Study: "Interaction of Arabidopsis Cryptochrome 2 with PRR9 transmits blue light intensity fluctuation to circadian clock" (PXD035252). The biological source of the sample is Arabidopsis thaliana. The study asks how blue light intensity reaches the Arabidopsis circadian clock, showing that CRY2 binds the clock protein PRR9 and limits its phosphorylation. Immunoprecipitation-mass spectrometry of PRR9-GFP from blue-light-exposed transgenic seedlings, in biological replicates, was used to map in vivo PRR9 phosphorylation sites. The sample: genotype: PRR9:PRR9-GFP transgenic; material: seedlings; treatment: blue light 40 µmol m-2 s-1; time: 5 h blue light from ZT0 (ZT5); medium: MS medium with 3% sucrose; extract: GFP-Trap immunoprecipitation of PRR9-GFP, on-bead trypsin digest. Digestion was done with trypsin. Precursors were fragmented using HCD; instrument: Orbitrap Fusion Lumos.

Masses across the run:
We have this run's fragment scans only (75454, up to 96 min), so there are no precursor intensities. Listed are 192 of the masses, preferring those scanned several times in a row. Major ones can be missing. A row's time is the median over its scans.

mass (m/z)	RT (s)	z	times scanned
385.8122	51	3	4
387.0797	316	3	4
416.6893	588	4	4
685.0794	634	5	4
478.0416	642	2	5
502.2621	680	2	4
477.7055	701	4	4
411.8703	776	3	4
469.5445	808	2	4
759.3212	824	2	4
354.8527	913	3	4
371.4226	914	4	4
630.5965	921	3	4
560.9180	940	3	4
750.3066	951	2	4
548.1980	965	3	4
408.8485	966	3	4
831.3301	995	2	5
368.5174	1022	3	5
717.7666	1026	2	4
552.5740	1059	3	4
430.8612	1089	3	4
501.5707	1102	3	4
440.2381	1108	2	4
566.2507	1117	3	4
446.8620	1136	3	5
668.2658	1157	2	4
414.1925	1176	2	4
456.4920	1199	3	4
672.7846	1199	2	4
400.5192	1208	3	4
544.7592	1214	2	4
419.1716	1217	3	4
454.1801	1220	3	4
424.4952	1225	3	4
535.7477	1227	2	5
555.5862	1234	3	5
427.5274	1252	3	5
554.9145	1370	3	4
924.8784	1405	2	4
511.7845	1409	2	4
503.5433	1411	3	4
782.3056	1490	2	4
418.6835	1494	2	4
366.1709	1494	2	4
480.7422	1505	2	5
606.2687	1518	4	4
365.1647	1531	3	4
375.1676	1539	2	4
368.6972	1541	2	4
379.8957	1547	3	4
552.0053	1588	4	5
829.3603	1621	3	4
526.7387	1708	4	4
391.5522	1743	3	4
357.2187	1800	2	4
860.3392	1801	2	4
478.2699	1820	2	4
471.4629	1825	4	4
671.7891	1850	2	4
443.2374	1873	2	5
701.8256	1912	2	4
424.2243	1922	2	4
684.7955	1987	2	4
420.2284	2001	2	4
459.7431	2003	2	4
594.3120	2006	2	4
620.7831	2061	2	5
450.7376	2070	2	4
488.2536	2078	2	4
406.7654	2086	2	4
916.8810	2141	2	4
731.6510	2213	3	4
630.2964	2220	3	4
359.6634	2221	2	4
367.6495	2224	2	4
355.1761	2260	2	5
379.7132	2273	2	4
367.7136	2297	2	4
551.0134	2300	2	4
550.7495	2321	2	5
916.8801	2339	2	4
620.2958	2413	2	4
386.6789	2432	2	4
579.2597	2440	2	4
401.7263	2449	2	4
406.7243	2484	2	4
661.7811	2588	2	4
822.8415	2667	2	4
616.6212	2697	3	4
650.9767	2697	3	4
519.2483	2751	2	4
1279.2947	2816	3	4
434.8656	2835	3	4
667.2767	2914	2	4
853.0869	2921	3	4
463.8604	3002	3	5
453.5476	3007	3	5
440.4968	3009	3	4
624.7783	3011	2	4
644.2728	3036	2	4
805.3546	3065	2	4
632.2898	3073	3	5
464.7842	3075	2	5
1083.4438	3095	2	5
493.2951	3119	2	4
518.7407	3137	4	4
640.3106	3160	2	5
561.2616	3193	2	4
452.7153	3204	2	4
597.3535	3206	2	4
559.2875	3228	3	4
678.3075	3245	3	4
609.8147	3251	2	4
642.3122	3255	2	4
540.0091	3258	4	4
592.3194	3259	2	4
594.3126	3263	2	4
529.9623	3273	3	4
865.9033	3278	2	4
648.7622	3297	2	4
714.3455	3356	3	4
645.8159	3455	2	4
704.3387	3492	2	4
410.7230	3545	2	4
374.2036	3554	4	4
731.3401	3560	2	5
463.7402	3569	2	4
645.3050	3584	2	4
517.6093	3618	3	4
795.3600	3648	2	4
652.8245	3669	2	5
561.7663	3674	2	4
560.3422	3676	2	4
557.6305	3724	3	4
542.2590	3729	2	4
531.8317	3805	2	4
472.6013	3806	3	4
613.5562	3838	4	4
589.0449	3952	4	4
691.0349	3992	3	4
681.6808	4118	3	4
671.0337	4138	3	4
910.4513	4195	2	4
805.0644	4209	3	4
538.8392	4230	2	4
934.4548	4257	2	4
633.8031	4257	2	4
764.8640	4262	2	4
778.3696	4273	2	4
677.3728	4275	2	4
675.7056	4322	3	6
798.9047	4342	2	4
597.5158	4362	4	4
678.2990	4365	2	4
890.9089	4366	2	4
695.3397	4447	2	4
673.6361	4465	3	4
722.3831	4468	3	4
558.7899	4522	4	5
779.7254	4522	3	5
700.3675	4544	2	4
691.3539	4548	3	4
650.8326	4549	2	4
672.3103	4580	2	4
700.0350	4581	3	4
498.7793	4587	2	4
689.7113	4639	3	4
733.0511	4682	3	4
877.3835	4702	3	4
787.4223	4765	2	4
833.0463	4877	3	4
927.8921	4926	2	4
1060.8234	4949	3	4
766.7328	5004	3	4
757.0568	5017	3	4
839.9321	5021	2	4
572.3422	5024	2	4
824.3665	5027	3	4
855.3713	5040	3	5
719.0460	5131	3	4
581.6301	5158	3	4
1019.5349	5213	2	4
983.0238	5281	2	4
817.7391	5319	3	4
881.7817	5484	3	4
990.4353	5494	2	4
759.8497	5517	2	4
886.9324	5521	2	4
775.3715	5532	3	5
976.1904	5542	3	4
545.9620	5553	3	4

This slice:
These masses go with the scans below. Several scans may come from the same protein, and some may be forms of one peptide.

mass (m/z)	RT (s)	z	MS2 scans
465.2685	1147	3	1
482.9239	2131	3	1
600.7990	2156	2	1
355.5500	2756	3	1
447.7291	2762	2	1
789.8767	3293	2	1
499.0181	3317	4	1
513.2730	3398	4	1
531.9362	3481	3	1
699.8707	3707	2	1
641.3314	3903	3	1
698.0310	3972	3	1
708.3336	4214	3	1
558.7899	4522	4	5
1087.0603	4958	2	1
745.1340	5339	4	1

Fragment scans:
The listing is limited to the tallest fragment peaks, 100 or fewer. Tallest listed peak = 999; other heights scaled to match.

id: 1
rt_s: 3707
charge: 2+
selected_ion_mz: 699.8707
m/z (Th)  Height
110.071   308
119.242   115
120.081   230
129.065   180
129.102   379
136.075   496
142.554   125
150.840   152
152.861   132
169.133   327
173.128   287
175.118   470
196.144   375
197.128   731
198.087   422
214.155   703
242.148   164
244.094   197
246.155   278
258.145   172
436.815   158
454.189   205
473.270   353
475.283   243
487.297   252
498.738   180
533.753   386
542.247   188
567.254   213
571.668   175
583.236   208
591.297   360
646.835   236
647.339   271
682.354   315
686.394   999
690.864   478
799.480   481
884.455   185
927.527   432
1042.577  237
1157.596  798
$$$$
Top candidate: QIDDQIAQLQAR
Confidence: 99%
Source protein: DUF7081 domain-containing protein (At3g22520, A0A5S9XF08)
Ions assigned:
y1	175.118
a2	214.155
b2	242.148
internal-DQ	244.094
y2	246.155
b4-H2O	454.189
y4	487.297
b5-NH3	583.236
y6	686.394
precursor-H2O 2+	690.864
y7	799.480
y8	927.527
y9	1042.577
y10	1157.596

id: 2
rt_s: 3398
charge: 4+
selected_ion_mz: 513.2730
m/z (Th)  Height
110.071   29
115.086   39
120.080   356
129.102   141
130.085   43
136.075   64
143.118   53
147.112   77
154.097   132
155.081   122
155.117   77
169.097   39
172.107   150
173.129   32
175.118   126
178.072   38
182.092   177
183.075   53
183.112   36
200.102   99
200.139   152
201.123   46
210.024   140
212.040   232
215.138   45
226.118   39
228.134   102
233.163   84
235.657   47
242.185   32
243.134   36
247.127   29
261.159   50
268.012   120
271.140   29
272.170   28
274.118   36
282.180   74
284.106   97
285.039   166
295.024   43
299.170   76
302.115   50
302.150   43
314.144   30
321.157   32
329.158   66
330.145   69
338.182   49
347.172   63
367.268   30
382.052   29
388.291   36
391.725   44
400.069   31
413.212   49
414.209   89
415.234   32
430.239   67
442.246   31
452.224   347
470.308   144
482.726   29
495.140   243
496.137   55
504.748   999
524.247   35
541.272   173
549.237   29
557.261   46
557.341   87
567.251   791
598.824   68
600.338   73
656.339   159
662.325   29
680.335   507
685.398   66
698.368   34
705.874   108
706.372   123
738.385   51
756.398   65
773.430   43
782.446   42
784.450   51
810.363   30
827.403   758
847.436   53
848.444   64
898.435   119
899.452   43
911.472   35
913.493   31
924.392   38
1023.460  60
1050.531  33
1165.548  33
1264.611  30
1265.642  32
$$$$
Top candidate: (cam)-AVANQVVDNYYRPDLKK
Confidence: 40%
Source protein: Large ribosomal subunit protein eL28z (RPL28A, O82204), if the peptide is right
Ions assigned:
y1-H2O	129.102
y1-NH3	130.085
Y immonium	136.075
y1	147.112
a2	200.139
b2	228.134
b3	299.170
y3	388.291
b4	413.212
b5-NH3	524.247
b5	541.272
y9 2+	598.824
y10 2+	656.339
y11 2+	705.874
y11 2+ M+1	706.372

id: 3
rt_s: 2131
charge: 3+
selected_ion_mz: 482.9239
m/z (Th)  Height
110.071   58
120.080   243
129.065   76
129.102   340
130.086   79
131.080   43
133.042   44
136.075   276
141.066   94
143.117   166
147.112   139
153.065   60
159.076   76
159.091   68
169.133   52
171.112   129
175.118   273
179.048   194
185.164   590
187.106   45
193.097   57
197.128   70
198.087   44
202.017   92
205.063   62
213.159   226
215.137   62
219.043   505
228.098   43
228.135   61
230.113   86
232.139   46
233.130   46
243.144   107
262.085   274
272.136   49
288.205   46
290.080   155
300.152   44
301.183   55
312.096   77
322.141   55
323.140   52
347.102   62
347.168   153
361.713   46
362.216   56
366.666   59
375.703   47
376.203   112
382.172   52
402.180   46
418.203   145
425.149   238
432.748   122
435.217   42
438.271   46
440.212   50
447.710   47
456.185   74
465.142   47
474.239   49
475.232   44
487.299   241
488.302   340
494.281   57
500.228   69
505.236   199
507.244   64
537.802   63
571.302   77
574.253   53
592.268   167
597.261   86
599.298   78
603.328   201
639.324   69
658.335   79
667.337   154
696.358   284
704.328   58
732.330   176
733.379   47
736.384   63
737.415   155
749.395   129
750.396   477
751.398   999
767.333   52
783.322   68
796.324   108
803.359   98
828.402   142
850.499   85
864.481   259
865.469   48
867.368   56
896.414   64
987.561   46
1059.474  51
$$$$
Top candidate: IGSDSHIGEIYKK
Confidence: 90%
Source protein: Ferredoxin--nitrite reductase, chloroplastic (NIR1, Q39161)
Ions assigned:
H immonium	110.071
y1-H2O	129.102
y1-NH3	130.086
Y immonium	136.075
a2	143.117
y1	147.112
b2	171.112
y3	438.271
y8 2+	494.281
y9 2+	537.802
b6	597.261
y12-H2O 2+	658.335
y12 2+	667.337
y6	737.415
y7	850.499
b9	896.414
y8	987.561

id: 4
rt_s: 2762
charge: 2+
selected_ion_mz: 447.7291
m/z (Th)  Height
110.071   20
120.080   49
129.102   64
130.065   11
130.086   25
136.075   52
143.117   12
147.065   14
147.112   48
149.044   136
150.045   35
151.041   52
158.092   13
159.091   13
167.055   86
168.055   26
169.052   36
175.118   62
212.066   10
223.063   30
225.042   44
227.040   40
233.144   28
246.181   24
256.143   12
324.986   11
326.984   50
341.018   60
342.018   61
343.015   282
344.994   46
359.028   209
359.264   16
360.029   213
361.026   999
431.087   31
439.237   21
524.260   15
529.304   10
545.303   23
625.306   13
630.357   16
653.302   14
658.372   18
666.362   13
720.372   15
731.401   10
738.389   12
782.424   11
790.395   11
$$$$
Top candidate: NNC(cam)FLVK
Confidence: 90%
Source protein: Large ribosomal subunit protein eL28z (RPL28A, O82204) (or a close relative)
Ions assigned:
F immonium	120.080
y1-H2O	129.102
y1-NH3	130.086
y1	147.112
b2-NH3	212.066
y2	246.181
y3	359.264
y5	666.362

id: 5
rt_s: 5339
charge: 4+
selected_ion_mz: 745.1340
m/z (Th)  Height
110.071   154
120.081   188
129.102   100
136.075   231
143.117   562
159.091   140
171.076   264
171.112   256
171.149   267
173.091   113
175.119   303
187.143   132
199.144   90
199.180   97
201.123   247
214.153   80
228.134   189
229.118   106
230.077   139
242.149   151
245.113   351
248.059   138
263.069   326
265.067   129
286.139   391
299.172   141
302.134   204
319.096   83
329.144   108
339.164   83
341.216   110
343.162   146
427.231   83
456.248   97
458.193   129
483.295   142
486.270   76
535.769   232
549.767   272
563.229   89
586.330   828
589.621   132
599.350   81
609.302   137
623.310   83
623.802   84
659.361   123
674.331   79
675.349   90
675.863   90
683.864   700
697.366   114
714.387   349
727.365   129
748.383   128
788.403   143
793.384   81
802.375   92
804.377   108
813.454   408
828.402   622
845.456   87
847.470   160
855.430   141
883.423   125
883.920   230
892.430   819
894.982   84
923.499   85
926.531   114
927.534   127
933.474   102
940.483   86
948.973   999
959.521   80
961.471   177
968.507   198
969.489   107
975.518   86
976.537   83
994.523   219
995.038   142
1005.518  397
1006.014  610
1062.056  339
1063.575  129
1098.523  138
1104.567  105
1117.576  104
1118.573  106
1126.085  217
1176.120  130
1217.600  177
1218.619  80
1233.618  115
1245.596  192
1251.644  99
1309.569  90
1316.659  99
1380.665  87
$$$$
Top candidate: GLDINDVQLIIQC(cam)EPPREVEAYIHR
Confidence: 99%
Source protein: DEAD-box ATP-dependent RNA helicase 7 (RH7, Q39189)
Ions assigned:
H immonium	110.071
Y immonium	136.075
a2	143.117
b2	171.112
y1	175.119
internal-LD-CO	201.123
internal-QL-CO	214.153
internal-IN	228.134
internal-LD	229.118
internal-ND	230.077
internal-QL	242.149
b3	286.139
internal-NDV	329.144
internal-VQL	341.216
internal-DIN	343.162
y11 3+	456.248
y5	659.361
y11-NH3 2+	675.349
y11 2+	683.864
b7	727.365
y12 2+	748.383
y6	788.403
y13 2+	828.402
y14-H2O 2+	883.423
y14-NH3 2+	883.920
y14 2+	892.430
y15 2+	948.973
b9	968.507
y16 2+	1005.518
y16 2+ M+1	1006.014
y17 2+	1062.056
b10-H2O	1063.575
y18-NH3 2+	1117.576
y18 2+	1126.085

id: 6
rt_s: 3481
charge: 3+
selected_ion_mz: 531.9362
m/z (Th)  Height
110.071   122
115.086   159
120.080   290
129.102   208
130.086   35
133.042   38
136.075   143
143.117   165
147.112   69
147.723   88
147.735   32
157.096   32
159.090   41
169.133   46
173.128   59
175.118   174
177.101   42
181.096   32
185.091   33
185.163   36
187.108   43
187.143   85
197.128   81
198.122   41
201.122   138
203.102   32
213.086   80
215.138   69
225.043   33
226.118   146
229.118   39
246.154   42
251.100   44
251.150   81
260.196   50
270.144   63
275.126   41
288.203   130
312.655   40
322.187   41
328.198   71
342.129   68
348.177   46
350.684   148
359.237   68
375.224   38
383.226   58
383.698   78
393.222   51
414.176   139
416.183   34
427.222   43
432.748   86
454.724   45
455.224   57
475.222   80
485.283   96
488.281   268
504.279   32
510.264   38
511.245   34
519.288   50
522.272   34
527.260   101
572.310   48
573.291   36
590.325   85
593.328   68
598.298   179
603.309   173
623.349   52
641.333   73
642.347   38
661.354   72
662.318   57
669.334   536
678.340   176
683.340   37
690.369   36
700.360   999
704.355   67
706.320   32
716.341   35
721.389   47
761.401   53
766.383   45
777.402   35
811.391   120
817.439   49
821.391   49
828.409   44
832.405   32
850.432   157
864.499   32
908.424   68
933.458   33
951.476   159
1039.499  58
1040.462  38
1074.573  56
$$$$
Top candidate: FEHLAAPQPDEIAR
Confidence: 99%
Source protein: DEAD-box ATP-dependent RNA helicase 7 (RH7, Q39189)
Ions assigned:
H immonium	110.071
F immonium	120.080
y1	175.118
internal-PD-CO	185.091
internal-PQ-CO	198.122
internal-PD	213.086
internal-PQ	226.118
y2	246.154
internal-HL	251.150
internal-HLA	322.187
internal-PDE	342.129
y6 2+	350.684
y3	359.237
b7 2+	383.698
internal-HLAA	393.222
b3	414.176
y8-NH3 2+	454.724
y4	488.281
b4	527.260
b5	598.298
y5	603.309
b6	669.334
y6-NH3	683.340
y6	700.360
b7	766.383
y7-NH3	811.391
y7	828.409

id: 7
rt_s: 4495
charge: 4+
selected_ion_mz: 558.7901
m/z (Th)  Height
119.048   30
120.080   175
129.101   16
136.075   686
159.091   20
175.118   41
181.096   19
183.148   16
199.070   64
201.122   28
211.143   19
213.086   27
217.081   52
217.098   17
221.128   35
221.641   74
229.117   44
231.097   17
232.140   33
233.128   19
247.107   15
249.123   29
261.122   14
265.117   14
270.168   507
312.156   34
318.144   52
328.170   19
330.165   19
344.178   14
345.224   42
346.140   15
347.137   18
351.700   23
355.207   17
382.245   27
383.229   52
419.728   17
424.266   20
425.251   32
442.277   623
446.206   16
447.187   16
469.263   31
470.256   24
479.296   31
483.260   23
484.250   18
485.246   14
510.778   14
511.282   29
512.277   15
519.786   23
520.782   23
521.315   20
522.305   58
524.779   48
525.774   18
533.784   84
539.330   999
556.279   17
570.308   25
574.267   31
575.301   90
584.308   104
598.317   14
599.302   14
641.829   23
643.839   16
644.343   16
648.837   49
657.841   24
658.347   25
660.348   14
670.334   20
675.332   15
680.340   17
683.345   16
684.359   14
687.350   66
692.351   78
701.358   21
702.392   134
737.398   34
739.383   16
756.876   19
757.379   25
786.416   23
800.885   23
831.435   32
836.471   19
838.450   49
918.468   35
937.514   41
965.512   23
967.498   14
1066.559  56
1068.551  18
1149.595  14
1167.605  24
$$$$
Top candidate: MTPTKPMVVETVSEYPPLGR
Confidence: 40%
Ions assigned:
Y immonium	136.075
y1	175.118
internal-PL-CO	183.148
internal-SE-H2O	199.070
internal-TV	201.122
internal-PL	211.143
internal-ET-H2O	213.086
internal-SE	217.081
y4 2+	221.641
internal-VE	229.117
internal-ET	231.097
y2	232.140
internal-YP-CO	233.128
internal-YP	261.122
y5 2+	270.168
internal-VET-H2O	312.156
internal-PMV	328.170
internal-VET	330.165
y3	345.224
y6 2+	351.700
y4-H2O	424.266
y4-NH3	425.251
y4	442.277
y5-NH3	522.305
y5	539.330
internal-PMVVE	556.279
b11-H2O 2+	599.302
b12-H2O 2+	648.837
b12 2+	657.841
b12 2+ M+1	658.347
b13-H2O 2+	692.351
b13 2+	701.358
y6	702.392
b14-H2O 2+	756.876
b14-H2O 2+ M+1	757.379
y7	831.435
y8	918.468
b9-H2O	967.498

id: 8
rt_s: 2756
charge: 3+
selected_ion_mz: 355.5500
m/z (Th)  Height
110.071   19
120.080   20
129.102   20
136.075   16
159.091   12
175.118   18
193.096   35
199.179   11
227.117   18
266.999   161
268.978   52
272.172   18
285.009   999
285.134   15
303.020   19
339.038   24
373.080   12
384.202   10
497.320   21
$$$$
Top candidate: FHVAIPKPR
Confidence: 90%
Source protein: Nucleolar GTP-binding protein 1 (At1g50920, Q9C6I8)
Ions assigned:
H immonium	110.071
F immonium	120.080
y1	175.118
y2	272.172
b2	285.134
b3	384.202
y4	497.320

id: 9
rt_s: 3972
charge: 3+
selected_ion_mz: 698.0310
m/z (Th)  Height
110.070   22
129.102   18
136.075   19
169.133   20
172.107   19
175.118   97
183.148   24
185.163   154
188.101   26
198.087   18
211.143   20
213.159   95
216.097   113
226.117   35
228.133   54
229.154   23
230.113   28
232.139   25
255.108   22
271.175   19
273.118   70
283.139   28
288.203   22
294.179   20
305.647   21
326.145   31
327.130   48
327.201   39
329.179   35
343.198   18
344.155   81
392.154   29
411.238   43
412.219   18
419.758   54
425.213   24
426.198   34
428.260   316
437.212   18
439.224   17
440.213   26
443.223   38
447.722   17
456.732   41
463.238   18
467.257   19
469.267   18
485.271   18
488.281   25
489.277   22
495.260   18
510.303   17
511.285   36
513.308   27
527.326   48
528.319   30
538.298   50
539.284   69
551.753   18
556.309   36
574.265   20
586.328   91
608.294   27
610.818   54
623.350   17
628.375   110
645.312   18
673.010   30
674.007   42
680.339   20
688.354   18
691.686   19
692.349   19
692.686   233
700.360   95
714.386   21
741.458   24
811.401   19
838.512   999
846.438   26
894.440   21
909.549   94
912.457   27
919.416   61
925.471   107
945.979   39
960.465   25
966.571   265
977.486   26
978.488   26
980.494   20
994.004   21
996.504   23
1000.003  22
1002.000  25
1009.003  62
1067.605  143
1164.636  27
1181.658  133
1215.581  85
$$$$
Relative to scan 6, this peptide measures about 498.28 Da heavier. The peaks in common include scan 6's y1, y4 and y6. Shifted by that mass: that scan's b3 to 912.457 (b8 here).
Top candidate: EAGIKFEHLAAPQPDEIAR
Confidence: 90%
Source protein: DEAD-box ATP-dependent RNA helicase 7 (RH7, Q39189)
Ions assigned:
H immonium	110.070
y1	175.118
a3	230.113
b8-H2O 2+	447.722
b8 2+	456.732
y8 2+	463.238
y4	488.281
b13-NH3 2+	688.354
precursor-NH3 3+	692.349
y6	700.360
y7-NH3	811.401
b8-H2O	894.440
b8	912.457
y8	925.471
y9-H2O	978.488
y9	996.504
Likely also present: VLNTGAPITVPVGR (2+, m/z 697.41): b2 213.159, y2 232.139, b3 327.201, y4 428.260, b5 485.271, y5 527.326, b6 556.309, y6 628.375, y7 741.458, y8 838.512, y9 909.549, y10 966.571, y12 1181.658

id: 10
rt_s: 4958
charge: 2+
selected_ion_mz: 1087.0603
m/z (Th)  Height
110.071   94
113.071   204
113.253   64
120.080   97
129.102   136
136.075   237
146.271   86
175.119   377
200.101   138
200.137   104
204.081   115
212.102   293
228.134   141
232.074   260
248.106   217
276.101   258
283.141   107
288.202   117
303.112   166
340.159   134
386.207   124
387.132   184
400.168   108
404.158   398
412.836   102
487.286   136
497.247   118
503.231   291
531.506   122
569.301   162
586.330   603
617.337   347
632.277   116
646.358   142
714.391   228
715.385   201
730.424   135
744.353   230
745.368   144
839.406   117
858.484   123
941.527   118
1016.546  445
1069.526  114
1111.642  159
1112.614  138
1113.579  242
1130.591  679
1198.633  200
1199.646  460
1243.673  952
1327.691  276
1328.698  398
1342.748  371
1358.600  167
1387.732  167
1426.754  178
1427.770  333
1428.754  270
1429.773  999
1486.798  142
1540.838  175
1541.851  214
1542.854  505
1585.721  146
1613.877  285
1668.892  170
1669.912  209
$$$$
Top candidate: AC(cam)AEQALSVLNGTQLGGQSIR
Confidence: 99%
Source protein: Polyadenylate-binding protein RBP45C (RBP45C, Q93W34)
Ions assigned:
y1	175.119
internal-QA	200.101
internal-LN-CO	200.137
a2	204.081
internal-LN	228.134
b2	232.074
y2	288.202
b3	303.112
y6	617.337
y14 2+	715.385
y7	730.424
y8	858.484
y10	1016.546
y11	1130.591
y12	1243.673
y13	1342.748
y14	1429.773
y15	1542.854
y16	1613.877

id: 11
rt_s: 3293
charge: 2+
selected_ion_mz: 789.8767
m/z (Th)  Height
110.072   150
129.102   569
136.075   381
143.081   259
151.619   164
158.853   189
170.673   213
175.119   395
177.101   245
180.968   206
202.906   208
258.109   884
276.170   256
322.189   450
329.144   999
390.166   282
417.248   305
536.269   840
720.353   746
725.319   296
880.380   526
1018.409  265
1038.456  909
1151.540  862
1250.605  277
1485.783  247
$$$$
Top candidate: AADAVLSAC(cam)PSPYEK
Confidence: 99%
Source protein: Spatacsin carboxy-terminus protein (At4g39420, F4JW20)
Ions assigned:
y1-H2O	129.102
Y immonium	136.075
b2	143.081
b3	258.109
b4	329.144
internal-PYE	390.166
y4	536.269
y6	720.353
y7	880.380
y9	1038.456
y10	1151.540
y11	1250.605

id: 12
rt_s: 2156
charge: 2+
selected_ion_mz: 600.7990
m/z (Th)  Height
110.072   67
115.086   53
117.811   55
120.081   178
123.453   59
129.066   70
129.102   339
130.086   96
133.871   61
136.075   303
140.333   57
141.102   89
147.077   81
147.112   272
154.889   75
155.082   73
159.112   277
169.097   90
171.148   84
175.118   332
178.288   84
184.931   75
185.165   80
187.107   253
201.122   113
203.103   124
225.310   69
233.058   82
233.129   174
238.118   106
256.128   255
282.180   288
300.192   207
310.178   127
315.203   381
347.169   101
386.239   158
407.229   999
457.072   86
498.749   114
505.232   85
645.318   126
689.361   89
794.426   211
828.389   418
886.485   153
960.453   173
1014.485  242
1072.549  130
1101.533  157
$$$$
Top candidate: VSSVSNGYPYK
Confidence: 95%
Source protein: J domain-containing protein (AXX17_At2g04360, A0A178VXT9)
Ions assigned:
y1-H2O	129.102
y1-NH3	130.086
Y immonium	136.075
y1	147.112
a2	159.112
b2-H2O	169.097
b2	187.107
b3-H2O	256.128
y2	310.178
y3	407.229
y9-H2O 2+	498.749
y7	828.389
y9	1014.485
y10	1101.533

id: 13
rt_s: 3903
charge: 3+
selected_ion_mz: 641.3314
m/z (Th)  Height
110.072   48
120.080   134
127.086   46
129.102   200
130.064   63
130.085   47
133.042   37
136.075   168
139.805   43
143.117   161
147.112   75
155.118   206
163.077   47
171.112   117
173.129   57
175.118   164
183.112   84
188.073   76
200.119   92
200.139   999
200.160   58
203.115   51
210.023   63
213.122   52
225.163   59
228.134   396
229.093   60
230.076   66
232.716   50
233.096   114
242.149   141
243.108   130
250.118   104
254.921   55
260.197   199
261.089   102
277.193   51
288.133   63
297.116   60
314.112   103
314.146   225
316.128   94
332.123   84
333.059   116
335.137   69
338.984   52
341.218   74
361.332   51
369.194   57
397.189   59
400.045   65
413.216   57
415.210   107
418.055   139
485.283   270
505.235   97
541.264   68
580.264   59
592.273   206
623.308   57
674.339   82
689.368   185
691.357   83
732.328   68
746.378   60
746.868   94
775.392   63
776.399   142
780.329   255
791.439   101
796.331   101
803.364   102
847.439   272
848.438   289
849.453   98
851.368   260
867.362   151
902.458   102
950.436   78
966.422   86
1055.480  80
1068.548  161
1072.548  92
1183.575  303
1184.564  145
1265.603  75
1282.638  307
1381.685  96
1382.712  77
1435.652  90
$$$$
Top candidate: (cam)-AVANQVVDNYYRPDLK
Confidence: 60%
Source protein: Large ribosomal subunit protein eL28z (RPL28A, O82204), if the peptide is right
Ions assigned:
y1-H2O	129.102
y1-NH3	130.085
Y immonium	136.075
y1	147.112
a2	200.139
b2	228.134
y2	260.197
internal-ANQ	314.146
b4	413.216
b6-NH3	623.308
y11 2+	691.357
y12-H2O 2+	746.378
y12-NH3 2+	746.868
y6	791.439
y8	1068.548
y9	1183.575
y10-NH3	1265.603
y10	1282.638

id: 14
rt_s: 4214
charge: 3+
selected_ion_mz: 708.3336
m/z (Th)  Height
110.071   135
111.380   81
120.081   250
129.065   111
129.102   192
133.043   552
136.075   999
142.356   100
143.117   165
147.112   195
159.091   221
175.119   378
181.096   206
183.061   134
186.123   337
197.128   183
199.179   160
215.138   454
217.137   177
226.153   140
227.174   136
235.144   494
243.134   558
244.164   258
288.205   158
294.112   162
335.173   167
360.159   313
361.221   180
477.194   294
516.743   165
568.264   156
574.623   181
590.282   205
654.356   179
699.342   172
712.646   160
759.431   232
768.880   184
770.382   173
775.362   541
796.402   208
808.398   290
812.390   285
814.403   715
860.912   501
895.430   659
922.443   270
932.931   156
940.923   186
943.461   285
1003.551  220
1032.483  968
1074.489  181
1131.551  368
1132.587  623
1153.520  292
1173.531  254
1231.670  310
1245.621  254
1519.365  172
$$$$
Top candidate: IEC(cam)PSYELVHSGNGYEIR
Confidence: 99%
Source protein: hypothetical protein (AXX17_At1g17890, A0A178W6J0)
Ions assigned:
H immonium	110.071
C(cam) immonium	133.043
Y immonium	136.075
y1	175.119
a2	215.138
b2	243.134
y2	288.205
y9 2+	516.743
internal-PSYEL	590.282
y13 2+	768.880
y7	808.398
y14 2+	812.390
y15 2+	860.912
y8	895.430
y16 2+	940.923
y9	1032.483
y10	1131.551

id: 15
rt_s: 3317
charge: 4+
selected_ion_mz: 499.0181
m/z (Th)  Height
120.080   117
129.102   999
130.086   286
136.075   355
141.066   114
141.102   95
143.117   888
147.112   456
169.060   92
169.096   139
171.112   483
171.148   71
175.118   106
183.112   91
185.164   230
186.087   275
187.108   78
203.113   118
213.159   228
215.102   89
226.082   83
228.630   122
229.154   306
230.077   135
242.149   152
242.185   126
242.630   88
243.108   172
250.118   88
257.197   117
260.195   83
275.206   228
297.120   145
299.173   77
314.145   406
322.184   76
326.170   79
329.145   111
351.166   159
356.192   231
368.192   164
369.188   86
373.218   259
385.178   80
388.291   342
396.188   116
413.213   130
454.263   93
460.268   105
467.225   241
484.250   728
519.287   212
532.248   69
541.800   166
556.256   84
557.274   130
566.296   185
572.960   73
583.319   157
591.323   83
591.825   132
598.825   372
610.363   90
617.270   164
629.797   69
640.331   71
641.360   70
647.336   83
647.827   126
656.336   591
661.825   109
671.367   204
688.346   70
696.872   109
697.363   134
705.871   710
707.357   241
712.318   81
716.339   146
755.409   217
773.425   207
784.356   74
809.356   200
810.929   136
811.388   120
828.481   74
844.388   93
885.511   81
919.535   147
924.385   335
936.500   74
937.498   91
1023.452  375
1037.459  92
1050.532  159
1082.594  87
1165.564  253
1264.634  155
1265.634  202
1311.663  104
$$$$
Top candidate: AVANQVVDNYYRPDLKK
Confidence: 99%
Source protein: Large ribosomal subunit protein eL28z (RPL28A, O82204)
Ions assigned:
y1-H2O	129.102
y1-NH3	130.086
Y immonium	136.075
a2	143.117
y1	147.112
b2	171.112
internal-AN	186.087
internal-VD-CO	187.108
internal-VD	215.102
internal-DN	230.077
b3	242.149
internal-LK	242.185
internal-NQ	243.108
y2-H2O	257.197
y2	275.206
internal-ANQ	314.145
internal-PDL	326.170
internal-VDN	329.145
b4	356.192
internal-RPD	369.188
y3	388.291
internal-VANQ	413.213
internal-PDLK	454.263
y7 2+	460.268
b5-NH3	467.225
b5	484.250
internal-YRPD	532.248
y8 2+	541.800
b6-NH3	566.296
b6	583.319
y9 2+	598.825
y10-H2O 2+	647.336
y10-NH3 2+	647.827
y10 2+	656.336
b12-H2O 2+	688.346
y11-H2O 2+	696.872
y11-NH3 2+	697.363
y11 2+	705.871
y12 2+	755.409
y13-NH3 2+	810.929
y7	919.535
y8	1082.594
y10	1311.663

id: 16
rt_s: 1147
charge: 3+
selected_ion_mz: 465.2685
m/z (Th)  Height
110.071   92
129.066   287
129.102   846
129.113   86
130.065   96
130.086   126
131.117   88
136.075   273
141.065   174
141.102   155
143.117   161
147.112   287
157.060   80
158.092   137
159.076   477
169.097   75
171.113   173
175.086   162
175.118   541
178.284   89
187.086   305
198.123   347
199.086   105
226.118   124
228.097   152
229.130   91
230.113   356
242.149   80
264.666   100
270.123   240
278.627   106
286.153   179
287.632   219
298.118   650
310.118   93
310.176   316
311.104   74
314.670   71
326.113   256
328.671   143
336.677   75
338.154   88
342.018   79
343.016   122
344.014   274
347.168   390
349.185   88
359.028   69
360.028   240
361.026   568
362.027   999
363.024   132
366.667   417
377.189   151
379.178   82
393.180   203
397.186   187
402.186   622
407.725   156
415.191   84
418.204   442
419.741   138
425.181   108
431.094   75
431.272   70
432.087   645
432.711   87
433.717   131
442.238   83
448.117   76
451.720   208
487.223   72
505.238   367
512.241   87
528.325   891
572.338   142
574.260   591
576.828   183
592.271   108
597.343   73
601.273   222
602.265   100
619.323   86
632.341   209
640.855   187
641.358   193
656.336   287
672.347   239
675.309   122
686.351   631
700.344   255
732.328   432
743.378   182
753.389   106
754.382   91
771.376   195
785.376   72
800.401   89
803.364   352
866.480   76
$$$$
Top candidate: LQEREPLPQKR
Confidence: 90%
Source protein: DEAD-box ATP-dependent RNA helicase 7 (RH7, Q39189)
Ions assigned:
R immonium	129.113
y1-NH3	158.092
y1	175.118
b2	242.149
y4 2+	264.666
b5 2+	328.671
y3	431.272
y4	528.325
y9 2+	576.828
y10-NH3 2+	632.341
y10 2+	640.855
y10 2+ M+1	641.358
b5	656.336
b6	753.389
b7	866.480

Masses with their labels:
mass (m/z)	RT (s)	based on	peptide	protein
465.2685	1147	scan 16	LQEREPLPQKR	RH7
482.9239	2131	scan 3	IGSDSHIGEIYKK	NIR1
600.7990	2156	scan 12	VSSVSNGYPYK	J domain-containing protein (A0A178VXT9)
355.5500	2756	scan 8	FHVAIPKPR	At1g50920
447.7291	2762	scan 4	NNC(cam)FLVK	RPL28A (or a close relative)
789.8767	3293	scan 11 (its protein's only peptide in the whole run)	AADAVLSAC(cam)PSPYEK	Spatacsin carboxy-terminus protein (F4JW20) (rests on one peptide)
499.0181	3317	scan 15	AVANQVVDNYYRPDLKK	RPL28A
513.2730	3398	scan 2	(cam)-AVANQVVDNYYRPDLKK (only a guess)	RPL28A, if the peptide is right
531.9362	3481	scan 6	FEHLAAPQPDEIAR	RH7
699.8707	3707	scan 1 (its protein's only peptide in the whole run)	QIDDQIAQLQAR	DUF7081 domain-containing protein (A0A5S9XF08) (rests on one peptide)
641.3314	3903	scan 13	(cam)-AVANQVVDNYYRPDLK (uncertain)	RPL28A, if the peptide is right
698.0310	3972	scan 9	EAGIKFEHLAAPQPDEIAR	RH7
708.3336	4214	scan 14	IEC(cam)PSYELVHSGNGYEIR	hypothetical protein (A0A178W6J0)
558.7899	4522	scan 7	MTPTKPMVVETVSEYPPLGR (only a guess)	-
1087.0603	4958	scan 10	AC(cam)AEQALSVLNGTQLGGQSIR	RBP45C
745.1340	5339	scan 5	GLDINDVQLIIQC(cam)EPPREVEAYIHR	RH7

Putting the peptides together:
- Scans 4 and 15: 2 peptides of Large ribosomal subunit protein eL28z (RPL28A, O82204). These scans cover residues 16-22 and 100-116 of its 143 residues. 1 of the peptides could also come from a close relative. Scans 2 and 13 may belong here too.
- Scans 5, 6, 9 and 16: 4 peptides of DEAD-box ATP-dependent RNA helicase 7 (RH7, Q39189). These scans cover residues 409-433, 463-481 and 625-635 of its 671 residues.